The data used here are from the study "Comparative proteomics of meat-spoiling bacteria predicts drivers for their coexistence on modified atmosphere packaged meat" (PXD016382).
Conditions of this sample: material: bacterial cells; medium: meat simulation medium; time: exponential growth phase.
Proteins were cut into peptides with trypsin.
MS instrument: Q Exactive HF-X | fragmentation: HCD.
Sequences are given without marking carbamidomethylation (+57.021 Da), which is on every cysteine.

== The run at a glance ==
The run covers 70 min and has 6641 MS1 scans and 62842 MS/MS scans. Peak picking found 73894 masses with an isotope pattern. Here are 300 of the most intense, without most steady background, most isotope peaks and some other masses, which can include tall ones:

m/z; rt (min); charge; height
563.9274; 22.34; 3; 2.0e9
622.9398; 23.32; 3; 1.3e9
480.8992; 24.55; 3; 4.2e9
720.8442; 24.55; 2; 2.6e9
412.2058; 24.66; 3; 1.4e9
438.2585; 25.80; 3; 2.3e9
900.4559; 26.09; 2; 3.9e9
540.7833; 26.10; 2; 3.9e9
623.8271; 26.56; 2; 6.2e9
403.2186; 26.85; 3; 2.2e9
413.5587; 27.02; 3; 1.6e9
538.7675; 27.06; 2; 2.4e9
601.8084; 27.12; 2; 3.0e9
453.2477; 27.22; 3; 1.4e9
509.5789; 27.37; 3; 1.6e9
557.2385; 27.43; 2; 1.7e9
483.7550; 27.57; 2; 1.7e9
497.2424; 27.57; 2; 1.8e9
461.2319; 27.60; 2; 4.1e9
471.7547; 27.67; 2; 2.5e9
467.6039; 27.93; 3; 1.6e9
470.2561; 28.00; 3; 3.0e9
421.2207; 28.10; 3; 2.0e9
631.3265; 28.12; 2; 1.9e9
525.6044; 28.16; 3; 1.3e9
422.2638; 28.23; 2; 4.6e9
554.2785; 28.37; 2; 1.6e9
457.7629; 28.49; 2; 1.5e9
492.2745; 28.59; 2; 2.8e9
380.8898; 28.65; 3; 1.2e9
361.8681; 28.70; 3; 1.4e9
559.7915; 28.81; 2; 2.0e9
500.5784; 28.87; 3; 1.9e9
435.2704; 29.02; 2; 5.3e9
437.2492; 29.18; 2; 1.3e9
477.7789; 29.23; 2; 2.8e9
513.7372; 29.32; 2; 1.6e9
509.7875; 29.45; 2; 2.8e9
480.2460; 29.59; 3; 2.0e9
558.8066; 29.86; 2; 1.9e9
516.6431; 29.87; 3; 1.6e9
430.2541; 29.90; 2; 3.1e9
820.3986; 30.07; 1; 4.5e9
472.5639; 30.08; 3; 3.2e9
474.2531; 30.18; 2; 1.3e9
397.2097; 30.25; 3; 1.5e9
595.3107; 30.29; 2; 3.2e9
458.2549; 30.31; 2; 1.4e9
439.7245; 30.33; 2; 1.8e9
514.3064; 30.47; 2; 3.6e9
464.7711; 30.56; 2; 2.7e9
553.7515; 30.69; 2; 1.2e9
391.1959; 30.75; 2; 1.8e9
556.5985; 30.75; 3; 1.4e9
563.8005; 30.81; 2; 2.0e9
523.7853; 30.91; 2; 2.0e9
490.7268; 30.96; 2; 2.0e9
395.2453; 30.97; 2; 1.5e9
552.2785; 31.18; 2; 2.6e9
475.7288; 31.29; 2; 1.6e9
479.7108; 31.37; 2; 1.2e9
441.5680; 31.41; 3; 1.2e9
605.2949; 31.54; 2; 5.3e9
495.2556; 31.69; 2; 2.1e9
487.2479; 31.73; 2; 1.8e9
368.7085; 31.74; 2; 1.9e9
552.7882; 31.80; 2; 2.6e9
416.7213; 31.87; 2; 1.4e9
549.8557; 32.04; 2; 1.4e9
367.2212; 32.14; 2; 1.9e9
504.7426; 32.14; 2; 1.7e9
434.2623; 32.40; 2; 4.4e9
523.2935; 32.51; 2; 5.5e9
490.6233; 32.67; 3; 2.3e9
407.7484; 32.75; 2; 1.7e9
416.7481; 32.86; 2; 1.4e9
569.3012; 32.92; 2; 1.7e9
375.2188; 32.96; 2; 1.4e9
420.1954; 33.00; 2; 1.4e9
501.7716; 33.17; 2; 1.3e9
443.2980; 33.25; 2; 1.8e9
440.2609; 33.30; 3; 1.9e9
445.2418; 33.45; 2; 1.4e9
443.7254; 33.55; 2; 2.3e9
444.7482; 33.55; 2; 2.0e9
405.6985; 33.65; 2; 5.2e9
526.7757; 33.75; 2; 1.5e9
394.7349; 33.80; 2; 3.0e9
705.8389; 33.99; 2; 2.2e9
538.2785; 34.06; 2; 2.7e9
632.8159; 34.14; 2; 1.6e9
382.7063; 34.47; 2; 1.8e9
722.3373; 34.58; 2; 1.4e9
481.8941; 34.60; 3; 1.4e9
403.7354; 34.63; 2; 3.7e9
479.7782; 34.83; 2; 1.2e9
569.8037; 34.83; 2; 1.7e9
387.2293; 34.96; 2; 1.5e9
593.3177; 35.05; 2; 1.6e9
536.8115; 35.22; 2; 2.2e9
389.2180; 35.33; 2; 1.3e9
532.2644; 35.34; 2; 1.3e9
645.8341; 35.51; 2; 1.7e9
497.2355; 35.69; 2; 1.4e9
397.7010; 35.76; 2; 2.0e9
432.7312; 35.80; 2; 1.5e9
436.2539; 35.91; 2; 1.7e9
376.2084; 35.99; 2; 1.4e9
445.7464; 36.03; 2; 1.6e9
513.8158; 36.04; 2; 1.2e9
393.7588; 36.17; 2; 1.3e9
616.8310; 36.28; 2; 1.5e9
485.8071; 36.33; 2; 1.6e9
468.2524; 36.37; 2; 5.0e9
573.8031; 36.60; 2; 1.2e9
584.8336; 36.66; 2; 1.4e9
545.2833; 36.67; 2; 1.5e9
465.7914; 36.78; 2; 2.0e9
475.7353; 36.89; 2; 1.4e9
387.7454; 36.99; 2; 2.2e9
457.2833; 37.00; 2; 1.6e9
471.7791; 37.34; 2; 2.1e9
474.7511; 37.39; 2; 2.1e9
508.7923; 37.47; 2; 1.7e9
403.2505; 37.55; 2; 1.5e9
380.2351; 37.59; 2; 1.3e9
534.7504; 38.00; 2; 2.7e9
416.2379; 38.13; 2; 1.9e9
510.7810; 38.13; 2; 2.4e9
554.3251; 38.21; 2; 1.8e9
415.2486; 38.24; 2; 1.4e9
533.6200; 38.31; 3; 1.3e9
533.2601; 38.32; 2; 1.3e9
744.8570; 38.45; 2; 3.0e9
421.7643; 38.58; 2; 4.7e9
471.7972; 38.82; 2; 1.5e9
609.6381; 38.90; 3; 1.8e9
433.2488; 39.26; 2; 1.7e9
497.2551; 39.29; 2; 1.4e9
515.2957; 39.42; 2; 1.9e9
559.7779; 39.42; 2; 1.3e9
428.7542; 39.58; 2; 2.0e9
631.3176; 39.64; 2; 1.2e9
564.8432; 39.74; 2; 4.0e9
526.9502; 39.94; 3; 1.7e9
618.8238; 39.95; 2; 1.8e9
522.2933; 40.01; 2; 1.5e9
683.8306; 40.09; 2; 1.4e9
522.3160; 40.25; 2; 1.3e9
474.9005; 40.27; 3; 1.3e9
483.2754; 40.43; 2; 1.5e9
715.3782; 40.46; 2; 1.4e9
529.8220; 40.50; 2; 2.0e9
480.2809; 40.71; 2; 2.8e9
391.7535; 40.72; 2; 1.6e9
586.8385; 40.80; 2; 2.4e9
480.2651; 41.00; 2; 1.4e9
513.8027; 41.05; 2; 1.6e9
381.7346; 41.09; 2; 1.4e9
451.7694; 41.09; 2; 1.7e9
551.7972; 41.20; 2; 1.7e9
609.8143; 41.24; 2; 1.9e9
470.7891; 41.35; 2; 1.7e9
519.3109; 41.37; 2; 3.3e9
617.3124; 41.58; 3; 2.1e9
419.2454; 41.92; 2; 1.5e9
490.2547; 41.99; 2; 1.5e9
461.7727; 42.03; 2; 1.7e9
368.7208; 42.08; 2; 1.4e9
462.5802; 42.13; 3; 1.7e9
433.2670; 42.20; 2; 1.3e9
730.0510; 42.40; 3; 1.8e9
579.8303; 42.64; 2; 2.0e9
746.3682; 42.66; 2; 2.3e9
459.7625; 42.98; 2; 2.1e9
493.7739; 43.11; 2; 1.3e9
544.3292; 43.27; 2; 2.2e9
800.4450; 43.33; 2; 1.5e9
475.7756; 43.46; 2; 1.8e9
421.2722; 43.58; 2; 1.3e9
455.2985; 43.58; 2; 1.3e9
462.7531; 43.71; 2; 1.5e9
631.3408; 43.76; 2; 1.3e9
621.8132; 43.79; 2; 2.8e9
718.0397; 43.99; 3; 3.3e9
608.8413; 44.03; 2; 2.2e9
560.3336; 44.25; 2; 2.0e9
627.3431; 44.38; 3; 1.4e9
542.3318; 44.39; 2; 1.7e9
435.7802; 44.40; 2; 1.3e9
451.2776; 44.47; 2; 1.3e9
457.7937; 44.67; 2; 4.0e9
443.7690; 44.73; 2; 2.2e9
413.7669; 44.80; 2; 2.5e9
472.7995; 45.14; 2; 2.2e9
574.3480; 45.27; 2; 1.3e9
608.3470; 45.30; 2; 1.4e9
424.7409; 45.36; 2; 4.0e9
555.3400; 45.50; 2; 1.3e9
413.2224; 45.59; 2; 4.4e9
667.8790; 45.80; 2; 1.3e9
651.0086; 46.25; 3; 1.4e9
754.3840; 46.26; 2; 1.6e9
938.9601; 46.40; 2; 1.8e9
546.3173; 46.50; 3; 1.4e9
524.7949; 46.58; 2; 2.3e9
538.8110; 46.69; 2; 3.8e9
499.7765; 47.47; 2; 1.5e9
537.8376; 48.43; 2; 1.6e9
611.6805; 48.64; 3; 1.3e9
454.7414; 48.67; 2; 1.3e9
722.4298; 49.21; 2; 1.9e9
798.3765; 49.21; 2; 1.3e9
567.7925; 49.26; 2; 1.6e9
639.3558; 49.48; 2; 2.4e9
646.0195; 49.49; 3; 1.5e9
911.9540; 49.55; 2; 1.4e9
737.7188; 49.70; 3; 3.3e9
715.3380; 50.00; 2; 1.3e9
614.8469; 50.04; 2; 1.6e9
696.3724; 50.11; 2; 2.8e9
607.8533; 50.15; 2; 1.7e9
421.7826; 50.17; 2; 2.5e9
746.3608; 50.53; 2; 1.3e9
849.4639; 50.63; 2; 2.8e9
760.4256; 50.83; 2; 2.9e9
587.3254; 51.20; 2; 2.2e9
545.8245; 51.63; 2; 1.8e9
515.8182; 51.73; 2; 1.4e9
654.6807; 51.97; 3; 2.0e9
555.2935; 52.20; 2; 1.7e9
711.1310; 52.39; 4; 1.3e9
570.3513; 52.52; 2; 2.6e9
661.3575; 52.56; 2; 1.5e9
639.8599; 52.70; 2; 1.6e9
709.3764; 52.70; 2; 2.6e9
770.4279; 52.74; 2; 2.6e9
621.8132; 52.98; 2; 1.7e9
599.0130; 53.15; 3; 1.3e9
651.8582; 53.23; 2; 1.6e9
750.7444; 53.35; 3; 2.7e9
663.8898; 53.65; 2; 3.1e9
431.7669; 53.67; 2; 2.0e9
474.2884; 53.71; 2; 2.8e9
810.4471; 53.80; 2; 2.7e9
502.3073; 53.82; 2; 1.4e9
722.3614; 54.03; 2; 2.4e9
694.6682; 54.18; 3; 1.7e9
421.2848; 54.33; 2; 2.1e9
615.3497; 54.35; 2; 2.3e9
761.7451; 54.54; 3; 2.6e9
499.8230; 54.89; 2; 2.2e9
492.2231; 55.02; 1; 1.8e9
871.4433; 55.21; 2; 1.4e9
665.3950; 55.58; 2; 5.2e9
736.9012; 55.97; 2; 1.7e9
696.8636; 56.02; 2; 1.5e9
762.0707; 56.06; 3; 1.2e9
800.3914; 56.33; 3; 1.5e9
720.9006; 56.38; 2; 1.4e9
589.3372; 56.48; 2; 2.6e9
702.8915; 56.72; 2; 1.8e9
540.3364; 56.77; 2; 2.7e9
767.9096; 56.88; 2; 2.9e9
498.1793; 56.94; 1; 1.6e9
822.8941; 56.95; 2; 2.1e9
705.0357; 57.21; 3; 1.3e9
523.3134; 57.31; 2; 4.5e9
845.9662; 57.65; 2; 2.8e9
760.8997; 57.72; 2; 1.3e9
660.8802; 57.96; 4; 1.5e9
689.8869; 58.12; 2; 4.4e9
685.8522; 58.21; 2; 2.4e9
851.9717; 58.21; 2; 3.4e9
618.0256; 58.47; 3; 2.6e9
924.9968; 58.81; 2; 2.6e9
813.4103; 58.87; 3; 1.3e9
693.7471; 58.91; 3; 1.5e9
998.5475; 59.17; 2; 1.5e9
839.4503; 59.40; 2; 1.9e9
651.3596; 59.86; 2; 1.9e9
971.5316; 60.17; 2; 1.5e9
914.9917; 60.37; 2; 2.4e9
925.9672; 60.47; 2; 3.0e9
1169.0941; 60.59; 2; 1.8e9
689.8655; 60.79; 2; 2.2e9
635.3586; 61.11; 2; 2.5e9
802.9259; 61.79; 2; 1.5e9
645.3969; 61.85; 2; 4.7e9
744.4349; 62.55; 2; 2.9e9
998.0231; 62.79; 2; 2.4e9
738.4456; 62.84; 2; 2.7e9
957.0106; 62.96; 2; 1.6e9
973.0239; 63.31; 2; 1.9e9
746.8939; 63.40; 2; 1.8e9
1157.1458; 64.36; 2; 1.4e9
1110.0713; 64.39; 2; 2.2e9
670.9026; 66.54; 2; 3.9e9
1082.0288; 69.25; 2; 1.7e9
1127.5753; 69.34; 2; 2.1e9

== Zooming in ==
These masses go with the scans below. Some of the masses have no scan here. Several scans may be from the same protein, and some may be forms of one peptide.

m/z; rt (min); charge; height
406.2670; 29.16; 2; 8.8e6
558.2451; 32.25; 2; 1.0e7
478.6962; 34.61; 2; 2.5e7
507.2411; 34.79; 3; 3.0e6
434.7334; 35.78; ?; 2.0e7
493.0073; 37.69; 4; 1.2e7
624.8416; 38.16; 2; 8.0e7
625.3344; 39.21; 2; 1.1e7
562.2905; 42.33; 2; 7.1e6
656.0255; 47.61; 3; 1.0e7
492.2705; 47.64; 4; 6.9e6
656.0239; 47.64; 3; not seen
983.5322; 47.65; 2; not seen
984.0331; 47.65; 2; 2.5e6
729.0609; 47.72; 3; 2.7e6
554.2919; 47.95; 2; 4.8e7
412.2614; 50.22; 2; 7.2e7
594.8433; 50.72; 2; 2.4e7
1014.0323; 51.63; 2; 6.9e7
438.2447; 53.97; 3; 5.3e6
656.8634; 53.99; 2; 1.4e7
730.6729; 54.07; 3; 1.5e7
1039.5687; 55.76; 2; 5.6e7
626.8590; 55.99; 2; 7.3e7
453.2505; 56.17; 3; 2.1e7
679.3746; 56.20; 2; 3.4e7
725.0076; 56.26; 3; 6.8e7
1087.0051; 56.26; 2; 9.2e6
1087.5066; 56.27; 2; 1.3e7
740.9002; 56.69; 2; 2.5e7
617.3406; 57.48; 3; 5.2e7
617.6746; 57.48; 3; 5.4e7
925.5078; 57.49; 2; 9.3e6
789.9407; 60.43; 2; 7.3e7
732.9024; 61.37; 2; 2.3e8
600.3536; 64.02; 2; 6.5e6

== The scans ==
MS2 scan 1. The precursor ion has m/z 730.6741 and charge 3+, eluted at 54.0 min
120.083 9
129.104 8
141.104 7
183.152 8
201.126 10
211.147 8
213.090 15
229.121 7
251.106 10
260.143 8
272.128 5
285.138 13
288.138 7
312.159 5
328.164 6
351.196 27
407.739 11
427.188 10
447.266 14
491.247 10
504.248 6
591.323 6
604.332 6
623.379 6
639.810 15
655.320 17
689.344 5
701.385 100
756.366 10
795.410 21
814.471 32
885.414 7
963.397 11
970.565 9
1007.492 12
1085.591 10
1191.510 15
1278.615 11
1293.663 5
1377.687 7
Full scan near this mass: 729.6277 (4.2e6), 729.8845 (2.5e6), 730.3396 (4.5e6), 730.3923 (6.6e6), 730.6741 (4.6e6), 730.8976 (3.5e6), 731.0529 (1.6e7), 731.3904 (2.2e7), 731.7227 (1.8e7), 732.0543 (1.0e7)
Peak identities:
y5: 655.32
y5 2+: 328.16
y6: 756.37
y7: 885.41
b8: 963.40
b10: 1191.51
y1-H2O: 129.10
y5-CH4SO: 591.32
a2: 251.11
immonium F: 120.08
Proposed peptides:
1. DYLDHDGFIDIETPYM[Oxidation]TK at M+1 (fairly confident, 90%)

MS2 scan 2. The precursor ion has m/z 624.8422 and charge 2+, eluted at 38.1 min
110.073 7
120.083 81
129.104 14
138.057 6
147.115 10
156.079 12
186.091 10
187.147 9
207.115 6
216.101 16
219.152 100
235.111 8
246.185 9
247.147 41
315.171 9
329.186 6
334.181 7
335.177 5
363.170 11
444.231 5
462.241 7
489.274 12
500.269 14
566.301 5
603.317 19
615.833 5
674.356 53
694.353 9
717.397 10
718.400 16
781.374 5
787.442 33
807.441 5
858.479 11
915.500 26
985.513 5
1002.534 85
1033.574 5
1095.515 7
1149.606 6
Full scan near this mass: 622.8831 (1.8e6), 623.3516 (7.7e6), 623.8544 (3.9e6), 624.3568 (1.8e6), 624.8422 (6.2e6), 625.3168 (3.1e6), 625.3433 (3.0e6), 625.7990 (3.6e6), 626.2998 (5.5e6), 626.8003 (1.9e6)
Peak identities:
y1: 147.12
y2: 246.19
y5: 489.27
y6: 603.32
y7: 674.36
y8: 787.44
y9: 858.48
y10: 915.50
y11: 1002.53
y12: 1149.61
b2: 247.15
b3: 334.18
b5: 462.24
y1-H2O: 129.10
y11-NH3: 985.51
y12-H2O 2+: 566.30
b5-H2O: 444.23
a2: 219.15
precursor-H2O 2+: 615.83
internal-AN: 186.09
internal-FS-CO: 207.12
internal-SGA: 216.10
internal-FS: 235.11
internal-SGAI: 329.19
internal-FSGA: 363.17
immonium F: 120.08
Proposed peptides:
1. VFSGAIANGGEVK (confident, 99%)

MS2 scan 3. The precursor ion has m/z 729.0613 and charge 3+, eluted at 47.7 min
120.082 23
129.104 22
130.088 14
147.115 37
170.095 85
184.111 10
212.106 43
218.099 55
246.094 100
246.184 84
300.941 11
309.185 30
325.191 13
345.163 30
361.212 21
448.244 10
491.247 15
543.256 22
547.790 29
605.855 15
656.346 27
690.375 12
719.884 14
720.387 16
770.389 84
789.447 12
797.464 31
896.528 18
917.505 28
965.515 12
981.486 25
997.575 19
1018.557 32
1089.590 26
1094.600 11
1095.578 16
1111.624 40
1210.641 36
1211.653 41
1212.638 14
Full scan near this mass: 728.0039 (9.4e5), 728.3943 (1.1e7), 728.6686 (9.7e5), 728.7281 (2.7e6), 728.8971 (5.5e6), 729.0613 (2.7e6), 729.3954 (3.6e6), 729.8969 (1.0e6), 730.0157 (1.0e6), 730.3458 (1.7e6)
Peak identities:
y1: 147.12
y4: 448.24
y6: 690.38
y7: 789.45
y9: 917.51
y10: 1018.56
y11: 1089.59
b5: 543.26
b6: 656.35
b7: 770.39
b9: 981.49
b9 2+: 491.25
b10 2+: 547.79
y1-H2O: 129.10
y1-NH3: 130.09
b3-H2O 2+: 170.10
internal-INP: 325.19
Proposed peptides:
1. READAINPNLATGAVELEATK at M+2 (confident, 99%)

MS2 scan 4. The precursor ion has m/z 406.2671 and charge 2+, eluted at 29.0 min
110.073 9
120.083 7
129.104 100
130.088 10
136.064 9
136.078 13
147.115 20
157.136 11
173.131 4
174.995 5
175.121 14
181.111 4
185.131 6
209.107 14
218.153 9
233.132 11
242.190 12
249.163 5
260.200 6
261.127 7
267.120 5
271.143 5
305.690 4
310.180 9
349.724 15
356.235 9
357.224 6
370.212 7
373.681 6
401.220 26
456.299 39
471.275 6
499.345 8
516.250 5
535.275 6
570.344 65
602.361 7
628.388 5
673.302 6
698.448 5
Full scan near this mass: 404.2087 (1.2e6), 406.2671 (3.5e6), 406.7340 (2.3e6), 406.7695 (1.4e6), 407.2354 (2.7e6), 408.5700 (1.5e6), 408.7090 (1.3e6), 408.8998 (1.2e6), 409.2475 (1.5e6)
Peak identities:
y1: 175.12
y4: 456.30
y5: 570.34
y6 2+: 349.72
b2: 242.19
b3: 356.24
Proposed peptides:
1. IKNPIAR (fairly confident, 95%)

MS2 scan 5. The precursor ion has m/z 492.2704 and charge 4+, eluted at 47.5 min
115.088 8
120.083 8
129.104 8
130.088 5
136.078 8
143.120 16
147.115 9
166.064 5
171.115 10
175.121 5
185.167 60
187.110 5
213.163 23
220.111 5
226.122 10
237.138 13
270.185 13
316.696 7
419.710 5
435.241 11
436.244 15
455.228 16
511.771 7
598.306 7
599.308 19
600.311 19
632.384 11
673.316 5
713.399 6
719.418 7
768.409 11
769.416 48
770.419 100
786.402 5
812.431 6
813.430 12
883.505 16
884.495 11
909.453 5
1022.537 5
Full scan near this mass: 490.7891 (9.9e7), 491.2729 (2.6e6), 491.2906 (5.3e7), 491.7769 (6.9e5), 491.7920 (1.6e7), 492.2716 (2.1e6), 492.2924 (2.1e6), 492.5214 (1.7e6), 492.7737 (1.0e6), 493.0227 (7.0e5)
Peak identities:
y1: 147.12
y5: 632.38
y5 2+: 316.70
y6: 719.42
b2: 237.14
b7 2+: 419.71
b8: 909.45
b8 2+: 455.23
b9: 1022.54
b9 2+: 511.77
y1-H2O: 129.10
y1-NH3: 130.09
immonium F: 120.08
immonium Y: 136.08
Proposed peptides:
1. VHPGHFYALPQSPQLFK (fairly confident, 90%)
Apparently also in the isolation window: VLGLYPYR (2+, m/z 490.79): y1 175.12, b2 213.16, b3 270.19, y3 435.24, y4 598.31, y6 768.41

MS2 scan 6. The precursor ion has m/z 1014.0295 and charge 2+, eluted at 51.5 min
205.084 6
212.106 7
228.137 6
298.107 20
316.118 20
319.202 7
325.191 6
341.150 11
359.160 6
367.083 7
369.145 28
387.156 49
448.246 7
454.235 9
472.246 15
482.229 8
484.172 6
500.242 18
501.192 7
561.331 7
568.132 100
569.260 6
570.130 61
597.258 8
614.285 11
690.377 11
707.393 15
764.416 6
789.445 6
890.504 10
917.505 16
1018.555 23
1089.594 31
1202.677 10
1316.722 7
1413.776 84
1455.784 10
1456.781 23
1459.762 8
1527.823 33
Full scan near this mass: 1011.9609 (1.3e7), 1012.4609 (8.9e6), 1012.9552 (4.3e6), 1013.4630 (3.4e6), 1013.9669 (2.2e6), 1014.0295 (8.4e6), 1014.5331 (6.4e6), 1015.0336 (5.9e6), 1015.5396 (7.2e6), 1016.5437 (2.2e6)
Peak identities:
y3: 319.20
y4: 448.25
y5: 561.33
y6: 690.38
y7: 789.45
y9: 917.51
y10: 1018.56
y11: 1089.59
y12: 1202.68
y13: 1316.72
y14: 1413.78
y14 2+: 707.39
y15: 1527.82
y15 2+: 764.42
b3: 316.12
b4: 387.16
b5: 500.24
b6: 614.29
b3-H2O: 298.11
b4-H2O: 369.15
b5-H2O: 482.23
b6-NH3: 597.26
a4: 359.16
a5: 472.25
internal-NP: 212.11
internal-IN: 228.14
internal-INP: 325.19
Proposed peptides:
1. EADAINPNLATGAVELEATK (confident, 99%)

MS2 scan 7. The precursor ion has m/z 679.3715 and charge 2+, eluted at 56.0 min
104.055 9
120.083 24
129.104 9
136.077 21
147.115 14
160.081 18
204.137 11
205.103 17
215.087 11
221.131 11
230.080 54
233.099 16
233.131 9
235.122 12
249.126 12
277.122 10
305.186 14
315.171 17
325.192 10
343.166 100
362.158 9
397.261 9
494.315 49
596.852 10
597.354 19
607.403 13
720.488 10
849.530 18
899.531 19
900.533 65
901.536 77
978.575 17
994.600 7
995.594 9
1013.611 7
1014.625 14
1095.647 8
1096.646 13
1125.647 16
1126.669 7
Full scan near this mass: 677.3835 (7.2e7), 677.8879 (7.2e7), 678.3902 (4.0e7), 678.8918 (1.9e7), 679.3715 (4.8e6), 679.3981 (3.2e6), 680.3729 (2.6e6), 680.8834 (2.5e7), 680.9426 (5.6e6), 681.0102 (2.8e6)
Peak identities:
y1: 147.12
y3: 397.26
y4: 494.32
y5: 607.40
y6: 720.49
y7: 849.53
y8: 978.58
y9: 1125.65
b2: 233.10
y1-H2O: 129.10
b2-H2O: 215.09
b3-H2O: 362.16
a2: 205.10
immonium M: 104.06
immonium F: 120.08
Proposed peptides:
1. MTFEEILPHLK (confident, 99%)

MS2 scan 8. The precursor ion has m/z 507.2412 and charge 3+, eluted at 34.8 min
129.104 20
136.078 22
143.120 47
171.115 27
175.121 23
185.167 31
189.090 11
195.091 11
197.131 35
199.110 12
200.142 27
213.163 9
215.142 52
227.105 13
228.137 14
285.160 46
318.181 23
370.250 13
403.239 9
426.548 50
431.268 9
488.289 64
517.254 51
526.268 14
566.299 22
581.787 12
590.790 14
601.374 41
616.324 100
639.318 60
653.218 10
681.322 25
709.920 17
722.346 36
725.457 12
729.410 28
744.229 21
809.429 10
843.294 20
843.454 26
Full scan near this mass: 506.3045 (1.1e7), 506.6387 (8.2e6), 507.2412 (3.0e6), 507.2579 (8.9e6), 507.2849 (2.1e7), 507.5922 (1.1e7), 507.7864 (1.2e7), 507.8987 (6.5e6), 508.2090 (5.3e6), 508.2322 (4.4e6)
Peak identities:
a2: 129.10
immonium Y: 136.08
Proposed peptides:
1. VGHFSYTEYSSGGK at M+1 (tentative, 50%)

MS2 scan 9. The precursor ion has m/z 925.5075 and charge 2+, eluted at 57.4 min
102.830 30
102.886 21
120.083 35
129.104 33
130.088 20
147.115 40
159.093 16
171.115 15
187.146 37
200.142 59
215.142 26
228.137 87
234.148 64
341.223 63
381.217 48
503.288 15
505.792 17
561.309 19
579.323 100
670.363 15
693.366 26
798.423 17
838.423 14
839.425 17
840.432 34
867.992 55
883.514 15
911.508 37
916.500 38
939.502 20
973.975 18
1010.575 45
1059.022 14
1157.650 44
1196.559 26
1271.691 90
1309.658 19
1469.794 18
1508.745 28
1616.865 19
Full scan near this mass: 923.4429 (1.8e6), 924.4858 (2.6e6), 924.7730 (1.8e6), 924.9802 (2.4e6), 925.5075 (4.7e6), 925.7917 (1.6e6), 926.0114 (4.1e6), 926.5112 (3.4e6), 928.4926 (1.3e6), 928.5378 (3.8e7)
Peak identities:
y1: 147.12
y2: 234.15
y3: 381.22
y5: 579.32
y6: 693.37
y7: 840.43
y8: 939.50
y15 2+: 867.99
b6: 670.36
b7: 798.42
b8: 911.51
b9: 1010.58
b9 2+: 505.79
b10: 1157.65
b11: 1271.69
b13: 1469.79
b14: 1616.87
y1-H2O: 129.10
y1-NH3: 130.09
y5-H2O: 561.31
a8: 883.51
precursor-H2O 2+: 916.50
internal-GL: 171.12
internal-VQ-CO: 200.14
internal-VQ: 228.14
internal-LVQ: 341.22
immonium F: 120.08
Proposed peptides:
1. DREGLVQIVFNPTFSK (confident, 99%)

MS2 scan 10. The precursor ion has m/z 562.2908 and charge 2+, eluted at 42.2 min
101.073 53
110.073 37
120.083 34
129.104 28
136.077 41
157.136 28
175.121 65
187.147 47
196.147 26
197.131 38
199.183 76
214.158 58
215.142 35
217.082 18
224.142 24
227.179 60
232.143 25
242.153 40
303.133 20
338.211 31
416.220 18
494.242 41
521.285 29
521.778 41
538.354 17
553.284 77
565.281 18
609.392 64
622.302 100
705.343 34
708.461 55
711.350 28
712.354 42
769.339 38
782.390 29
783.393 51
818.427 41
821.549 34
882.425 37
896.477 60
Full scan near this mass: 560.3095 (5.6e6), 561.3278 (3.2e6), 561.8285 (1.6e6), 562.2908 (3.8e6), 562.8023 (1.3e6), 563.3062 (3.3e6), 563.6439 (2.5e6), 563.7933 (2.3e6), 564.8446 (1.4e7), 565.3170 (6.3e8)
Peak identities:
y1: 175.12
y4: 494.24
y5: 565.28
y6: 622.30
y7: 769.34
y8: 882.43
b2: 242.15
y7-CH4SO: 705.34
y8-CH4SO: 818.43
b2-H2O: 224.14
b3-NH3: 338.21
a1: 101.07
a2: 214.16
precursor-H2O 2+: 553.28
immonium F: 120.08
Proposed peptides:
1. QLLM[Oxidation]GAGFDR (confident, 99%)

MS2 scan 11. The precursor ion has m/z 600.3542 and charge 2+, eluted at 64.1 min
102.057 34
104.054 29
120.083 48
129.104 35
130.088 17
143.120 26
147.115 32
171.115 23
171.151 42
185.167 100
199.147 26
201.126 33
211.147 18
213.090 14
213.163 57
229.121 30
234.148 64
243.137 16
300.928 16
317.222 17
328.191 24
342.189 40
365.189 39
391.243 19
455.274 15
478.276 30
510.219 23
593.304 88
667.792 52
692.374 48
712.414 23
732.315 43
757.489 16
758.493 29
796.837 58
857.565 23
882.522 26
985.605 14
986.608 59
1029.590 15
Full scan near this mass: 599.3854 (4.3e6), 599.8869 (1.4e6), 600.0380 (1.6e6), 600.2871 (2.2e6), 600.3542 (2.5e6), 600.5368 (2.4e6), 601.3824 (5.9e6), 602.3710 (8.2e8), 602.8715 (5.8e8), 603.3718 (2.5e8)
Peak identities:
y1: 147.12
y6: 712.41
y8: 882.52
y9: 1029.59
b2: 171.12
y1-H2O: 129.10
y1-NH3: 130.09
a2: 143.12
immonium F: 120.08
Proposed peptides:
1. VAFGIGTFLFK (fairly confident, 90%)

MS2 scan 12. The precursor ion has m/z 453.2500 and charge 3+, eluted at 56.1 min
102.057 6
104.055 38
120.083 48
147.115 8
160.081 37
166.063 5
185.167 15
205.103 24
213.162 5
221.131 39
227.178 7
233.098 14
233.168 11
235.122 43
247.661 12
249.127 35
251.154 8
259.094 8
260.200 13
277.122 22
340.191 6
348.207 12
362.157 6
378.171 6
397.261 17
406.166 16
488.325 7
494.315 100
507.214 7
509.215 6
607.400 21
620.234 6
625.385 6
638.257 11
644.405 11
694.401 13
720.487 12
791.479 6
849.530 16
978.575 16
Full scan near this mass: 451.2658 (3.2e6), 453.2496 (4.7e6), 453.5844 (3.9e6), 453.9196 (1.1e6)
The same neutral mass as scan 7, in a different charge state and at about the same time. Recurring here: that scan's b2, y1, y3, y4, y5, y6, y7 and y8.
Peak identities:
y1: 147.12
y2: 260.20
y3: 397.26
y4: 494.32
y4 2+: 247.66
y5: 607.40
y6: 720.49
y7: 849.53
y8: 978.58
b2: 233.10
b4: 509.22
b5: 638.26
b3-H2O: 362.16
a2: 205.10
internal-TF-CO: 221.13
internal-IL: 227.18
internal-PH: 235.12
internal-TF: 249.13
internal-HL: 251.15
internal-EE: 259.09
internal-FE: 277.12
internal-LPH: 348.21
internal-TFE: 378.17
internal-FEE: 406.17
internal-TFEE: 507.21
immonium E: 102.06
immonium M: 104.06
immonium F: 120.08
Proposed peptides:
1. MTFEEILPHLK (confident, 99%)

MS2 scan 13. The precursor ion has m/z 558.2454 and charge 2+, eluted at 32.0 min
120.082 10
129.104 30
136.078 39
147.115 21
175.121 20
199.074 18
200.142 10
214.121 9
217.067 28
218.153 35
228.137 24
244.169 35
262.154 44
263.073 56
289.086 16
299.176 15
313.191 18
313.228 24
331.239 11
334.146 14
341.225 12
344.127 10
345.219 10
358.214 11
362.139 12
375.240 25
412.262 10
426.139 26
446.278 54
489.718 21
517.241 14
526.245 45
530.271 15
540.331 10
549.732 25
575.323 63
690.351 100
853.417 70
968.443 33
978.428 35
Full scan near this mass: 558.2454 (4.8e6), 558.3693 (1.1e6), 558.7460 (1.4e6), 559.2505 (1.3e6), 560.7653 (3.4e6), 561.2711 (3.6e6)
Peak identities:
y1: 175.12
y2: 262.15
y3: 375.24
y4: 446.28
y5: 575.32
y6: 690.35
y7: 853.42
y8: 968.44
b2: 263.07
b3: 426.14
y3-NH3: 358.21
b2-CH4SO: 199.07
b3-CH4SO: 362.14
precursor-CH4SO 2+: 526.25
precursor-NH3 2+: 549.73
immonium Y: 136.08
Proposed peptides:
1. M[Oxidation]DYDEAISR (confident, 99%)

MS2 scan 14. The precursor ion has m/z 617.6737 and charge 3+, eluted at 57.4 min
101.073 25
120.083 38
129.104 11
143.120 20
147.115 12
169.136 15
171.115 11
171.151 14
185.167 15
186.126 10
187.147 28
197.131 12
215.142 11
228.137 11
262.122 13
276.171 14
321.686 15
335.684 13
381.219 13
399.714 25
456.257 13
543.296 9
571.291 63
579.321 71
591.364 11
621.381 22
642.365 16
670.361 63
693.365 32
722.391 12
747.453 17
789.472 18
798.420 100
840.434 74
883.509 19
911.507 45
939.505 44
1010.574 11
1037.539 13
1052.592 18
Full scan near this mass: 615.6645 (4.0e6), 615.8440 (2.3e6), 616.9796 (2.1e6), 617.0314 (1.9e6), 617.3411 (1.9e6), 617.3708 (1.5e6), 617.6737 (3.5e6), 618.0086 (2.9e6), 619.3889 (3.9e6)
Peak identities:
y1: 147.12
y3: 381.22
y5: 579.32
y6: 693.37
y7: 840.43
y8: 939.51
y9: 1052.59
b5: 571.29
b6: 670.36
b6 2+: 335.68
b7: 798.42
b7 2+: 399.71
b8: 911.51
b8 2+: 456.26
b9: 1010.57
y1-H2O: 129.10
a5: 543.30
a6: 642.37
a8: 883.51
internal-GL-CO: 143.12
internal-GL: 171.12
internal-VQ: 228.14
internal-FN: 262.12
immonium Q: 101.07
immonium F: 120.08
Proposed peptides:
1. DREGLVQIVFNPTFSK at M+1 (confident, 99%)

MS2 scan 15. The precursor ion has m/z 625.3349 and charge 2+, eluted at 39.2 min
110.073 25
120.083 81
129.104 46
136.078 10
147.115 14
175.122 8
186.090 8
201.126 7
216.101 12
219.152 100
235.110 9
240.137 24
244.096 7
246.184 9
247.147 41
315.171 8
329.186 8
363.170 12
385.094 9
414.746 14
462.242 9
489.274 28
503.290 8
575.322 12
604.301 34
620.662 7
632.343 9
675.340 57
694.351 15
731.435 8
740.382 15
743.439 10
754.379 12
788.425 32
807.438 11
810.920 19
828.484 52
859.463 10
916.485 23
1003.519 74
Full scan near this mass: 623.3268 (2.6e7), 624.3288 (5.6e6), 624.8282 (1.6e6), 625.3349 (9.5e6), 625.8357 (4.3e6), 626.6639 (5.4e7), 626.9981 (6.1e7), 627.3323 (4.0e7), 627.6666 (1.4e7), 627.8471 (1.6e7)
Compared with scan 2, the neutral mass is about 0.99 Da heavier. The peaks in common include scan 2's b2, b5, y1, y2 and y5. Shifted by that mass: scan 2's y6 to 604.30, y7 to 675.34, y8 to 788.43, y9 to 859.46, y10 to 916.49.
Peak identities:
y1: 147.12
y2: 246.18
y5: 489.27
y6: 604.30
y7: 675.34
y8: 788.43
y9: 859.46
y10: 916.49
y11: 1003.52
b2: 247.15
b5: 462.24
b6: 575.32
y1-H2O: 129.10
a2: 219.15
internal-SGA: 216.10
internal-FS: 235.11
internal-AN[Deamidated]G: 244.10
internal-SGAI: 329.19
internal-FSGA: 363.17
immonium F: 120.08
Proposed peptides:
1. VFSGAIAN[Deamidated]GGEVK (confident, 99%)

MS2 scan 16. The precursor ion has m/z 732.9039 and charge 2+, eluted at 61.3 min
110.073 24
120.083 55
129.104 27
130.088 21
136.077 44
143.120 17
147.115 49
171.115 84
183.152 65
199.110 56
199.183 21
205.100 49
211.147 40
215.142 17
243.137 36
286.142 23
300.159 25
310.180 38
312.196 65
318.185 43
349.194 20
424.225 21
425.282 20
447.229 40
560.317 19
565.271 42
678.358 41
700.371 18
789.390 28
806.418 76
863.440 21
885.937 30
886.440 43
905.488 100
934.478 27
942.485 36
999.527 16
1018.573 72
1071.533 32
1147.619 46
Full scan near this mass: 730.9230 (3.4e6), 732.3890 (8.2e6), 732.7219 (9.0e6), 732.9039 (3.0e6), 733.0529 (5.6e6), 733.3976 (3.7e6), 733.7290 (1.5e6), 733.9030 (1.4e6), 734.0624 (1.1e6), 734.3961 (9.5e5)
Peak identities:
y1: 147.12
y3: 349.19
y5: 565.27
y6: 678.36
y7: 806.42
y8: 905.49
y9: 1018.57
y10: 1147.62
b2: 205.10
b3: 318.19
b4: 447.23
b5: 560.32
y1-H2O: 129.10
y1-NH3: 130.09
y7-NH3: 789.39
internal-GL-CO: 143.12
internal-GL: 171.12
internal-LE-CO: 215.14
internal-LE: 243.14
internal-GLE: 300.16
immonium F: 120.08
Proposed peptides:
1. FGLELVQLSEAMK (confident, 99%)
Apparently also in the isolation window: TPILGLDVWEHAYYLNYK (3+, m/z 732.39): b2 199.11, y2 310.18, b3 312.20, y3 424.23, b4 425.28, y5 700.37, y6 863.44, y7 934.48, y8 1071.53

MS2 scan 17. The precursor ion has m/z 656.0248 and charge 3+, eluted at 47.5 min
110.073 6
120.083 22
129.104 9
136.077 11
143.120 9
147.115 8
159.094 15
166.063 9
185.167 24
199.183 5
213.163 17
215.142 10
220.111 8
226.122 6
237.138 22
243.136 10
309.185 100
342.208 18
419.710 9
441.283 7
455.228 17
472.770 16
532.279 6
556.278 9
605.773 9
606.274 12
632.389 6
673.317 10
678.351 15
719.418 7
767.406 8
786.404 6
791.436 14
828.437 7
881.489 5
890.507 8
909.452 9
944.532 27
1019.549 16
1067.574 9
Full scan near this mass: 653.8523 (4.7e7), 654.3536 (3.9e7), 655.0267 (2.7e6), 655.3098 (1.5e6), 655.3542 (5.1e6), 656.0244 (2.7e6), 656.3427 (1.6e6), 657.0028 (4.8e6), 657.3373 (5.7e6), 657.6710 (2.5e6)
Same neutral mass as scan 5, in a different charge state and at about the same time. Recurring here: scan 5's b2, b7 2+, b8, b8 2+, y1, y5 and y6.
Peak identities:
y1: 147.12
y5: 632.39
y6: 719.42
y8: 944.53
y8 2+: 472.77
b2: 237.14
b7 2+: 419.71
b8: 909.45
b8 2+: 455.23
y1-H2O: 129.10
b15-NH3 2+: 828.44
internal-PGHFYA: 673.32
immonium H: 110.07
immonium F: 120.08
immonium Y: 136.08
Proposed peptides:
1. VHPGHFYALPQSPQLFK (fairly confident, 90%)

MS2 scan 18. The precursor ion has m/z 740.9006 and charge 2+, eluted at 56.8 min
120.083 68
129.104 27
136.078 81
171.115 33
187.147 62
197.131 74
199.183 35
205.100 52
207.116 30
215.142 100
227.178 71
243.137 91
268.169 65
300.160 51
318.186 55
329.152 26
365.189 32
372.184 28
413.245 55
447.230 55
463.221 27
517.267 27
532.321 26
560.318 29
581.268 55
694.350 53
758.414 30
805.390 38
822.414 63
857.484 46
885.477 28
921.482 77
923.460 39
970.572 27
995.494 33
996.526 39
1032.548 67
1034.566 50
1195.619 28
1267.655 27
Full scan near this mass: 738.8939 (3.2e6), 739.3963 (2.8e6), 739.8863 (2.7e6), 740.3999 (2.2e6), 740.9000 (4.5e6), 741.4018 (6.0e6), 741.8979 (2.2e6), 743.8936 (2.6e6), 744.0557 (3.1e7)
Compared with scan 16, this peptide measures about 15.99 Da heavier. Shared peaks include scan 16's b2, b3, b4 and b5. Shifted by that mass: that scan's y3 to 365.19, y5 to 581.27, y6 to 694.35, y7 to 822.41, y8 to 921.48.
Peak identities:
y3: 365.19
y5: 581.27
y6: 694.35
y7: 822.41
y8: 921.48
y9: 1034.57
b2: 205.10
b3: 318.19
b4: 447.23
b5: 560.32
y1-H2O: 129.10
y5-CH4SO: 517.27
y7-CH4SO: 758.41
y7-NH3: 805.39
y8-CH4SO: 857.48
y9-CH4SO: 970.57
a5: 532.32
internal-GLE: 300.16
internal-GLEL: 413.25
immonium F: 120.08
Proposed peptides:
1. FGLELVQLSEAM[Oxidation]K (confident, 99%)

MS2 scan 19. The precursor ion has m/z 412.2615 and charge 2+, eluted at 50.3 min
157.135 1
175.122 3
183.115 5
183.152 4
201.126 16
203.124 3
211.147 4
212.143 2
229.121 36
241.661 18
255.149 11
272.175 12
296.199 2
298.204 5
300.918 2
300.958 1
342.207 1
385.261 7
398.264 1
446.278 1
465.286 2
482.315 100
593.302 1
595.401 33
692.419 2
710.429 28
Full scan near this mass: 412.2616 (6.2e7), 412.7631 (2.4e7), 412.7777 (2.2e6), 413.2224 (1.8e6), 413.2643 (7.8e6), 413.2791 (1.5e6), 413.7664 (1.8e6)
Peak identities:
y1: 175.12
y2: 272.18
y3: 385.26
y4: 482.32
y4 2+: 241.66
y5: 595.40
y5 2+: 298.20
y6: 710.43
b2: 229.12
b3: 342.21
y2-NH3: 255.15
y4-NH3: 465.29
y6-H2O: 692.42
a2: 201.13
internal-LP-CO: 183.15
internal-LP: 211.15
Proposed peptides:
1. IDLPLPR (confident, 99%)

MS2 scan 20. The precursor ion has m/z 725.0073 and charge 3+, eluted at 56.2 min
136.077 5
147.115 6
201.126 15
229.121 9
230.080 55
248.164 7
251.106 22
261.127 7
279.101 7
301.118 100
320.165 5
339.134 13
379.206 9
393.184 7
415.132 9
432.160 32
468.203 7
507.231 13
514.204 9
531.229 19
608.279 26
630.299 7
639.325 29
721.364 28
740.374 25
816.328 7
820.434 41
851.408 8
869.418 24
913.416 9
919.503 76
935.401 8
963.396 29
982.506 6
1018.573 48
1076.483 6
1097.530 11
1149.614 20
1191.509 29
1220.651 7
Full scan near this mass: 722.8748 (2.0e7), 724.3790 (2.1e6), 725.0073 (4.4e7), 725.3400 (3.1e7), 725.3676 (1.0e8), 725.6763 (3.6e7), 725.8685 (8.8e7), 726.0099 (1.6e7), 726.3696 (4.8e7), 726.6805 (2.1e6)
Peak identities:
y1: 147.12
y2: 248.16
y3: 379.21
y5: 639.33
y5 2+: 320.17
y6: 740.37
y7: 869.42
y8: 982.51
y9: 1097.53
b2: 279.10
b7: 816.33
b8: 963.40
b9: 1076.48
b10: 1191.51
y7-H2O: 851.41
a2: 251.11
a8: 935.40
immonium Y: 136.08
Proposed peptides:
1. DYLDHDGFIDIETPYMTK (confident, 99%)
Apparently also in the isolation window: DNAMVVVITNMDK (2+, m/z 725.37): b2 230.08, b3 301.12, y3 393.18, b4 432.16, y4 507.23, b5 531.23, y5 608.28, b6 630.30, y6 721.36, y7 820.43, y8 919.50, y9 1018.57, y10 1149.61, y11 1220.65

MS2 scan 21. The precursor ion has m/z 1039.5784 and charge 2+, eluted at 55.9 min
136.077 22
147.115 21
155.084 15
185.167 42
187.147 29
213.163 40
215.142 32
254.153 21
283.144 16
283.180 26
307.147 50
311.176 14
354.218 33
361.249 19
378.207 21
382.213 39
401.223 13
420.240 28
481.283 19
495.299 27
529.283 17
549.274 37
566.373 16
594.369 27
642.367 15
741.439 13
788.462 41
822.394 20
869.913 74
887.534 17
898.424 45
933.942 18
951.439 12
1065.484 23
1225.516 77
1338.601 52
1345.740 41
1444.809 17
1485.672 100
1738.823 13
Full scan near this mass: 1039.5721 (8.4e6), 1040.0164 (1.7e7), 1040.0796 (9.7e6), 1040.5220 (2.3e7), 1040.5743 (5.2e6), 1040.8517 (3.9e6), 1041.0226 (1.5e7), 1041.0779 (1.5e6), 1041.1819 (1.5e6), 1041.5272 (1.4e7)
Peak identities:
y1: 147.12
y3: 361.25
y7: 788.46
y8: 887.53
y12: 1345.74
y13: 1444.81
b2: 215.14
b3: 378.21
a2: 187.15
immonium Y: 136.08
Proposed peptides:
1. TIYAGQVSEELVGQEITLK (fairly confident, 90%)

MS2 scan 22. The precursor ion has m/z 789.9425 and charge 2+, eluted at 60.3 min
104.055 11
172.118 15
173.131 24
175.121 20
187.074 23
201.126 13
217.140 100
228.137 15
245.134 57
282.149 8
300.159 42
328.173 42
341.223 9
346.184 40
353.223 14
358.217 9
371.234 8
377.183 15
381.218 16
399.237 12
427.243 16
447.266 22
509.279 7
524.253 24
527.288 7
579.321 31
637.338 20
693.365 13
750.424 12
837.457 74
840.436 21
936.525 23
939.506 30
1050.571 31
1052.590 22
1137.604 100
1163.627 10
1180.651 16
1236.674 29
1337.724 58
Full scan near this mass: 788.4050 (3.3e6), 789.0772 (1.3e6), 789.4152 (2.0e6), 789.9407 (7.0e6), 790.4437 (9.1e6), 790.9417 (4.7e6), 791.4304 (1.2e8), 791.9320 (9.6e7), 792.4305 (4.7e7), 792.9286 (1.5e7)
Against scan 9, this peptide measures about 271.13 Da lighter. The peaks in common include that scan's y3, y5, y6, y7 and y8. Moved by the same mass: that scan's b7 to 527.29 (b5 here).
Peak identities:
y3: 381.22
y5: 579.32
y6: 693.37
y7: 840.44
y8: 939.51
y9: 1052.59
y10: 1180.65
b2: 187.07
b3: 300.16
b5: 527.29
y10-NH3: 1163.63
b3-H2O: 282.15
b5-H2O: 509.28
internal-LVQ: 341.22
Proposed peptides:
1. EGLVQIVFNPTFSK (confident, 99%)

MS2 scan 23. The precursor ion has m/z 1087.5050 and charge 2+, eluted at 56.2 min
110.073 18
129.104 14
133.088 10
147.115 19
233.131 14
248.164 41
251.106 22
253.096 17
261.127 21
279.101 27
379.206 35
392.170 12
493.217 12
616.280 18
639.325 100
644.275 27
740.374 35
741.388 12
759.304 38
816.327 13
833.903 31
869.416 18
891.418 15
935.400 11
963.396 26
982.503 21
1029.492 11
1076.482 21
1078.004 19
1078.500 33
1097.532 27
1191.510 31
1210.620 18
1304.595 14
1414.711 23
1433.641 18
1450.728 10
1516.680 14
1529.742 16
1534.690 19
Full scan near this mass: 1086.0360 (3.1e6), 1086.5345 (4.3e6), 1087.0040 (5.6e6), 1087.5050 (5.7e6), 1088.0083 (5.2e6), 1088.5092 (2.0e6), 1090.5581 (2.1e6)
Peak identities:
y1: 147.12
y2: 248.16
y3: 379.21
y5: 639.33
y6: 740.37
y7: 869.42
y8: 982.50
y9: 1097.53
y10: 1210.62
y12: 1414.71
y13: 1529.74
y14 2+: 833.90
y15 2+: 891.42
y17 2+: 1029.49
b2: 279.10
b5: 644.28
b6: 759.30
b7: 816.33
b8: 963.40
b9: 1076.48
b10: 1191.51
b11: 1304.60
b12: 1433.64
b13: 1534.69
y1-H2O: 129.10
b13-H2O: 1516.68
a2: 251.11
a5: 616.28
a8: 935.40
precursor-H2O 2+: 1078.00
precursor-NH3 2+: 1078.50
internal-PY-CO: 233.13
internal-DH: 253.10
internal-PY: 261.13
internal-PYM: 392.17
internal-TPYM: 493.22
immonium H: 110.07
Proposed peptides:
1. DYLDHDGFIDIETPYMTK at M+1 (confident, 99%)

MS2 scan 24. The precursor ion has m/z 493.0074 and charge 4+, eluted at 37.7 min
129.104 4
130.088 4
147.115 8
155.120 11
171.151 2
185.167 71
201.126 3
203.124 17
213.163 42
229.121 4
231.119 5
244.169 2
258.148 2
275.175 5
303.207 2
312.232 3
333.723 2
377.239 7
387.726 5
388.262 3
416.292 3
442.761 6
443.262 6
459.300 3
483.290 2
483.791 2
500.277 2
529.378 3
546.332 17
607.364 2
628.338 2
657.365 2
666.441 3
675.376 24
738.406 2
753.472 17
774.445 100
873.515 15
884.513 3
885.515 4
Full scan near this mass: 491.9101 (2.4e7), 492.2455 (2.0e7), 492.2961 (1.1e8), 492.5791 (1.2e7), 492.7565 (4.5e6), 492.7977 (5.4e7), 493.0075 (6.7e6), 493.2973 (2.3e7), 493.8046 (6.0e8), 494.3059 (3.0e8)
Peak identities: none made
Proposed peptides: no reliable match

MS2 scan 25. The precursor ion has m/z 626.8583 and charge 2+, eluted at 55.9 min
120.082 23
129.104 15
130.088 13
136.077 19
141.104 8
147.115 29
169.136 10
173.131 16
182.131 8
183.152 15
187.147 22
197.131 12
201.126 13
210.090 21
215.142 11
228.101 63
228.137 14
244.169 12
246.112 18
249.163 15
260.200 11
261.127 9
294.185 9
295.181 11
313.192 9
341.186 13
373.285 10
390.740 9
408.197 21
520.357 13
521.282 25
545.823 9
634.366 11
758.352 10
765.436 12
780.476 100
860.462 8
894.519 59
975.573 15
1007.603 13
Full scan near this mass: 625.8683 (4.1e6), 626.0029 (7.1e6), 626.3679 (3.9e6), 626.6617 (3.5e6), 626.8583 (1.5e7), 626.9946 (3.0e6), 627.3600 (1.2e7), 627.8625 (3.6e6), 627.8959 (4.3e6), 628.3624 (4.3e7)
Peak identities:
y1: 147.12
y2: 260.20
y3: 373.29
y4: 520.36
y6: 780.48
y6 2+: 390.74
y7: 894.52
y8: 1007.60
b3: 246.11
y1-H2O: 129.10
y1-NH3: 130.09
y9-H2O 2+: 545.82
b3-H2O: 228.10
b4-H2O: 341.19
internal-TL-CO: 187.15
internal-TL-H2O: 197.13
internal-TL: 215.14
internal-LN: 228.14
internal-PY: 261.13
internal-PYF: 408.20
internal-PYFL: 521.28
internal-PYFLI: 634.37
immonium F: 120.08
immonium Y: 136.08
Proposed peptides:
1. GSTLNPYFLIK (confident, 99%)

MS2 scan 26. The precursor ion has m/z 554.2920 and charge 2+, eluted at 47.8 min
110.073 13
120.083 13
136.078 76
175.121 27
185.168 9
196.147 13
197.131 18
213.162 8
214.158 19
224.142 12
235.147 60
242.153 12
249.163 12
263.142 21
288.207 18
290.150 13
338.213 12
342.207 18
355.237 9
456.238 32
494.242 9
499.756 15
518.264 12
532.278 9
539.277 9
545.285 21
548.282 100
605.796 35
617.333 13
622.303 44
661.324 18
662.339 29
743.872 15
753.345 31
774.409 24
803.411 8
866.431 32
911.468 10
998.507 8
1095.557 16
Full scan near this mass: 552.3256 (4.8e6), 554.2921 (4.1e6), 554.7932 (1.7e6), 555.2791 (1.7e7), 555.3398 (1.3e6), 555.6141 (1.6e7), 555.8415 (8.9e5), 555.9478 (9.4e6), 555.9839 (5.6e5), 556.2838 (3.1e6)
Relative to scan 10, this peptide measures about 16.00 Da lighter. Recurring here: that scan's b2, y1, y4 and y6. Shifted by that mass: scan 10's y7 to 753.35, y8 to 866.43.
Peak identities:
y1: 175.12
y2: 290.15
y4: 494.24
y6: 622.30
y7: 753.35
y8: 866.43
b2: 242.15
b3: 355.24
b2-H2O: 224.14
b3-NH3: 338.21
a2: 214.16
precursor-H2O 2+: 545.29
immonium F: 120.08
Proposed peptides:
1. QLLMGAGFDR (confident, 99%)

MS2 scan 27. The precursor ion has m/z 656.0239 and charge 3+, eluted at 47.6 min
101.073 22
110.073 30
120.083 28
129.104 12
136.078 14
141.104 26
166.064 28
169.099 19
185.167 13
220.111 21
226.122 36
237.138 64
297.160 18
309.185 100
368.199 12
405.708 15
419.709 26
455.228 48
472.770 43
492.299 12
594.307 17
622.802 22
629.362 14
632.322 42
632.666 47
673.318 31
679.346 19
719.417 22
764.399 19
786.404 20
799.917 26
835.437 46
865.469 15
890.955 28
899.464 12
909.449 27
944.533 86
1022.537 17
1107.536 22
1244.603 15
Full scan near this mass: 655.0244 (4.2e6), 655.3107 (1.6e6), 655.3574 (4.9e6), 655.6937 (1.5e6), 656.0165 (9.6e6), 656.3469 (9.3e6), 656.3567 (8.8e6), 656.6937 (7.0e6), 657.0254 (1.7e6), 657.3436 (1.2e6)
The same neutral mass as scan 5, at another charge and at about the same time. Recurring here: scan 5's b2, b7 2+, b8, b8 2+, b9 and y6.
Peak identities:
y6: 719.42
y8: 944.53
y8 2+: 472.77
y15 2+: 865.47
b2: 237.14
b7 2+: 419.71
b8: 909.45
b8 2+: 455.23
b9: 1022.54
y1-H2O: 129.10
internal-PGHFYA: 673.32
immonium Q: 101.07
immonium H: 110.07
immonium F: 120.08
immonium Y: 136.08
Proposed peptides:
1. VHPGHFYALPQSPQLFK (fairly confident, 90%)

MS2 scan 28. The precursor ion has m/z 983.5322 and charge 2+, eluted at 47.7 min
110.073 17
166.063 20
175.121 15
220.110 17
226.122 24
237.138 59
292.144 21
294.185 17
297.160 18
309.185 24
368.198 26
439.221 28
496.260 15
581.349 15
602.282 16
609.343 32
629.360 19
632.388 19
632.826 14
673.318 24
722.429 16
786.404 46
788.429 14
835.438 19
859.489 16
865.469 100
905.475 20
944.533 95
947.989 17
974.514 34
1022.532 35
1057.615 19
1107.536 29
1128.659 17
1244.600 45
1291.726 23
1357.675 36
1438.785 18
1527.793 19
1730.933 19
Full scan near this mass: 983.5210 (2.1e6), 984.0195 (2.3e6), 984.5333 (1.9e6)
The same neutral mass as scan 27, at another charge and at about the same time. The peaks in common include that scan's b2, b9, y8 and y15 2+.
Peak identities:
y2: 294.19
y5: 632.39
y8: 944.53
y9: 1057.62
y10: 1128.66
y11: 1291.73
y12: 1438.79
y13 2+: 788.43
y15 2+: 865.47
b2: 237.14
b9: 1022.53
precursor-H2O 2+: 974.51
internal-PQ: 226.12
internal-HPG: 292.14
internal-PGHFY: 602.28
internal-PGHFYA: 673.32
immonium H: 110.07
Proposed peptides:
1. VHPGHFYALPQSPQLFK (confident, 99%)
Apparently also in the isolation window: APQAAGIIHSDFEHGFIR (2+, m/z 983.51): y1 175.12, b3 297.16, b4 368.20, b6 496.26, b7 609.34, y5 629.36, b8 722.43, b9 859.49, y7 905.48, y9 1107.54, y10 1244.60, y11 1357.68, y13 1527.79

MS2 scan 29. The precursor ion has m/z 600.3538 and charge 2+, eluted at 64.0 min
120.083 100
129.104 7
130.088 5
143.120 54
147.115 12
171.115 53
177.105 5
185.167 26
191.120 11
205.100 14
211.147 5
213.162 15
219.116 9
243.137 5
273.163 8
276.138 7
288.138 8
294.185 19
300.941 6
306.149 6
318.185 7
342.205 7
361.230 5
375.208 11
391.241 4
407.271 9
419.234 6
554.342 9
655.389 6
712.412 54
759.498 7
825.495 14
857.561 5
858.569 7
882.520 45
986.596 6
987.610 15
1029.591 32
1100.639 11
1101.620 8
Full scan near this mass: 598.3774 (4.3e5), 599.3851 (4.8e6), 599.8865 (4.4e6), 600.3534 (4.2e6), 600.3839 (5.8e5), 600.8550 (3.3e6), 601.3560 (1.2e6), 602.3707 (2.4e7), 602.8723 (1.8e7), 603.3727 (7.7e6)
Same precursor as scan 11 and at about the same time. Shared peaks include scan 11's b2, y1, y6, y8 and y9.
Peak identities:
y1: 147.12
y2: 294.19
y3: 407.27
y4: 554.34
y5: 655.39
y6: 712.41
y7: 825.50
y8: 882.52
y9: 1029.59
b2: 171.12
b3: 318.19
b4: 375.21
y1-H2O: 129.10
y1-NH3: 130.09
a2: 143.12
internal-FG-CO: 177.11
internal-AF-CO: 191.12
internal-FG: 205.10
internal-AF: 219.12
internal-AFG: 276.14
internal-GTF-H2O: 288.14
internal-GTF: 306.15
internal-IGTF: 419.23
immonium F: 120.08
Proposed peptides:
1. VAFGIGTFLFK (confident, 99%)

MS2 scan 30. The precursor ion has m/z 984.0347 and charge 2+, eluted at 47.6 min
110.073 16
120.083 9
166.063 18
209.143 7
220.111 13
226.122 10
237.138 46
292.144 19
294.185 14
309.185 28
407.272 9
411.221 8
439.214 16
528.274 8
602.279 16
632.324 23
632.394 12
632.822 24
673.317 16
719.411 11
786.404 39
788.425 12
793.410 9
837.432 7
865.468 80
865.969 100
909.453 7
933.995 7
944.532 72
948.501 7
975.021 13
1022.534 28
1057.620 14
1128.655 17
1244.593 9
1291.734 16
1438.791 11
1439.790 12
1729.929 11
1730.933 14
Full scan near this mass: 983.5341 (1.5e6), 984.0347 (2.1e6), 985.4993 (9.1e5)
Peak identities:
y2: 294.19
y3: 407.27
y6: 719.41
y8: 944.53
y9: 1057.62
y10: 1128.66
y12: 1438.79
y13 2+: 788.43
y15: 1729.93
y15 2+: 865.47
y16 2+: 934.00
b2: 237.14
b5: 528.27
b8: 909.45
b9: 1022.53
a2: 209.14
precursor-NH3 2+: 975.02
internal-PQ: 226.12
internal-HPG: 292.14
internal-PGHF: 439.21
internal-PGHFY: 602.28
internal-PGHFYA: 673.32
immonium H: 110.07
immonium F: 120.08
y15 2+ isotope: 865.97
y12 isotope: 1439.79
y15 isotope: 1730.93
Proposed peptides:
1. VHPGHFYALPQSPQLFK at M+1 (confident, 99%)

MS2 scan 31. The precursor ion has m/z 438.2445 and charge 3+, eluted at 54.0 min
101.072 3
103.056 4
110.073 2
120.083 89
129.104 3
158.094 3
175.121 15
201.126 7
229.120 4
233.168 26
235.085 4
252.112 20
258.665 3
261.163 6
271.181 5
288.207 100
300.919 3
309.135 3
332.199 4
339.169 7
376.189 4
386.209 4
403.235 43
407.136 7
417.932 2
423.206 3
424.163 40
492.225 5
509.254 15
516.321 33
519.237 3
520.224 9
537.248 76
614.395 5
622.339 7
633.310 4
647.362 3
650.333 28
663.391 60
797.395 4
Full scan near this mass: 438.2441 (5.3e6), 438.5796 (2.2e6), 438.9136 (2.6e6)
Peak identities:
y1: 175.12
y2: 288.21
y3: 403.24
y4: 516.32
y4 2+: 258.67
y5: 663.39
y5 2+: 332.20
b2: 252.11
b3: 309.14
b4: 424.16
b5: 537.25
b6: 650.33
y1-NH3: 158.09
y2-NH3: 271.18
y3-NH3: 386.21
b2-NH3: 235.09
b4-NH3: 407.14
b5-H2O: 519.24
b5-NH3: 520.22
b6-NH3: 633.31
a5: 509.25
a6: 622.34
internal-DL-CO: 201.13
internal-DL: 229.12
internal-IF-CO: 233.17
internal-IF: 261.16
internal-FID: 376.19
internal-HGDL: 423.21
immonium H: 110.07
immonium F: 120.08
Proposed peptides:
1. NHGDLIFIDLR (confident, 99%)

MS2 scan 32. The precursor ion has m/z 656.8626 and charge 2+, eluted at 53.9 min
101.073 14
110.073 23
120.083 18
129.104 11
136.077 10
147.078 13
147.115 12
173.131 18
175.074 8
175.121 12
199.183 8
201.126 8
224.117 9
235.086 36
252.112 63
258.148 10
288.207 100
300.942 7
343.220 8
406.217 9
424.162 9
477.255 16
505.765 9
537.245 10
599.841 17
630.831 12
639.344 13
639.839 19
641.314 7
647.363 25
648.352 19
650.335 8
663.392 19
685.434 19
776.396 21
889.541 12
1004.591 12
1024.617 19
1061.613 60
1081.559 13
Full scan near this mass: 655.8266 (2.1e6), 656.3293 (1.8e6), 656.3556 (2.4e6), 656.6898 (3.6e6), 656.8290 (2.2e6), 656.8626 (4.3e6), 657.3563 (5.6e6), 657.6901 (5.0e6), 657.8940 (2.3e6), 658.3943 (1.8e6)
The same neutral mass as scan 31, in a different charge state and at about the same time. Recurring here: that scan's b2, b4, b5, b6, y1, y2 and y5.
Peak identities:
y1: 175.12
y2: 288.21
y5: 663.39
y8: 1004.59
y9: 1061.61
y10 2+: 599.84
b2: 252.11
b4: 424.16
b5: 537.25
b6: 650.34
b2-NH3: 235.09
a2: 224.12
precursor-NH3 2+: 648.35
immonium H: 110.07
immonium F: 120.08
Proposed peptides:
1. NHGDLIFIDLR (confident, 99%)
Apparently also in the isolation window: SM[Oxidation]VGHLLGAAGAIEGIACVK (3+, m/z 657.36): y1 147.12, y3 406.22, y4 477.26, b6 641.31, y6 647.36, b12 1081.56

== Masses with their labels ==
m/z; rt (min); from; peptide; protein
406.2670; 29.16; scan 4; IKNPIAR; lrgB
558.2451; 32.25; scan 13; M[Oxidation]DYDEAISR; aspS
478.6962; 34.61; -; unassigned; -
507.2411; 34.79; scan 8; VGHFSYTEYSSGGK at M+1 (uncertain); lrgB, if the peptide is right
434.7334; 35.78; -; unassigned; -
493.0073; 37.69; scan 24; unassigned; -
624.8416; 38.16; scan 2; VFSGAIANGGEVK; aspS
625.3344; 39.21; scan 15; VFSGAIAN[Deamidated]GGEVK; aspS
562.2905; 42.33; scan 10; QLLM[Oxidation]GAGFDR; aspS
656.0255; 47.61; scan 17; VHPGHFYALPQSPQLFK; aspS
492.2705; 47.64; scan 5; VHPGHFYALPQSPQLFK; aspS
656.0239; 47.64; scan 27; VHPGHFYALPQSPQLFK; aspS
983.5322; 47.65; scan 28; VHPGHFYALPQSPQLFK; aspS
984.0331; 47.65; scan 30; VHPGHFYALPQSPQLFK at M+1; aspS
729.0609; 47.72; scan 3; READAINPNLATGAVELEATK at M+2; aspS
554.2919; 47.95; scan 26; QLLMGAGFDR; aspS
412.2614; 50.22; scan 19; IDLPLPR; aspS
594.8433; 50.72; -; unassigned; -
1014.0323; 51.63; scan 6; EADAINPNLATGAVELEATK; aspS
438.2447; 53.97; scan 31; NHGDLIFIDLR; aspS
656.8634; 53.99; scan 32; NHGDLIFIDLR; aspS
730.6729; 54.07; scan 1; DYLDHDGFIDIETPYM[Oxidation]TK at M+1; aspS
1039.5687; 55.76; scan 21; TIYAGQVSEELVGQEITLK; aspS
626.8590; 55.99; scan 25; GSTLNPYFLIK; DUF2829 domain-containing protein (A0AAW9JTU2)
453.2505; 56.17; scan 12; MTFEEILPHLK; DUF2829 domain-containing protein (A0AAW9JTU2)
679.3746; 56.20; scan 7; MTFEEILPHLK; DUF2829 domain-containing protein (A0AAW9JTU2)
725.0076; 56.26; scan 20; DYLDHDGFIDIETPYMTK; aspS
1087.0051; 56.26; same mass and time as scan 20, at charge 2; DYLDHDGFIDIETPYMTK; aspS
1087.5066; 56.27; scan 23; DYLDHDGFIDIETPYMTK at M+1; aspS
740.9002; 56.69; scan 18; FGLELVQLSEAM[Oxidation]K; aspS
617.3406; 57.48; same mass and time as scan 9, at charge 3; DREGLVQIVFNPTFSK; aspS
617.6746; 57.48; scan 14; DREGLVQIVFNPTFSK at M+1; aspS
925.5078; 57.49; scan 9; DREGLVQIVFNPTFSK; aspS
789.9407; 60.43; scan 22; EGLVQIVFNPTFSK; aspS
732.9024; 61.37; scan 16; FGLELVQLSEAMK; aspS
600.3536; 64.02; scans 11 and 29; VAFGIGTFLFK; lrgB

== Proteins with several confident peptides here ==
- Scans 1, 2, 3, 5, 6, 9, 10, 13, 14, 15, 16, 17, 18, 19, 20, 21, 22, 23, 26, 27, 28, 30, 31 and 32: 13 peptides of Aspartate--tRNA(Asp/Asn) ligase (aspS, A0AAW9K0X2). These scans cover residues 5-23, 31-57, 81-101, 155-172, 187-213, 269-284, 294-306 and 312-324 of its 594 residues.
- Scans 4, 11 and 29: 2 peptides of Antiholin-like protein LrgB (lrgB, A0AAW9KEH3). These scans cover residues 12-22 and 170-176 of its 227 residues. Scan 8 may belong here too.
- Scans 7, 12 and 25: 2 peptides of DUF2829 domain-containing protein (RAK27_14915, A0AAW9JTU2). These scans cover residues 1-11 and 38-48 of its 73 residues.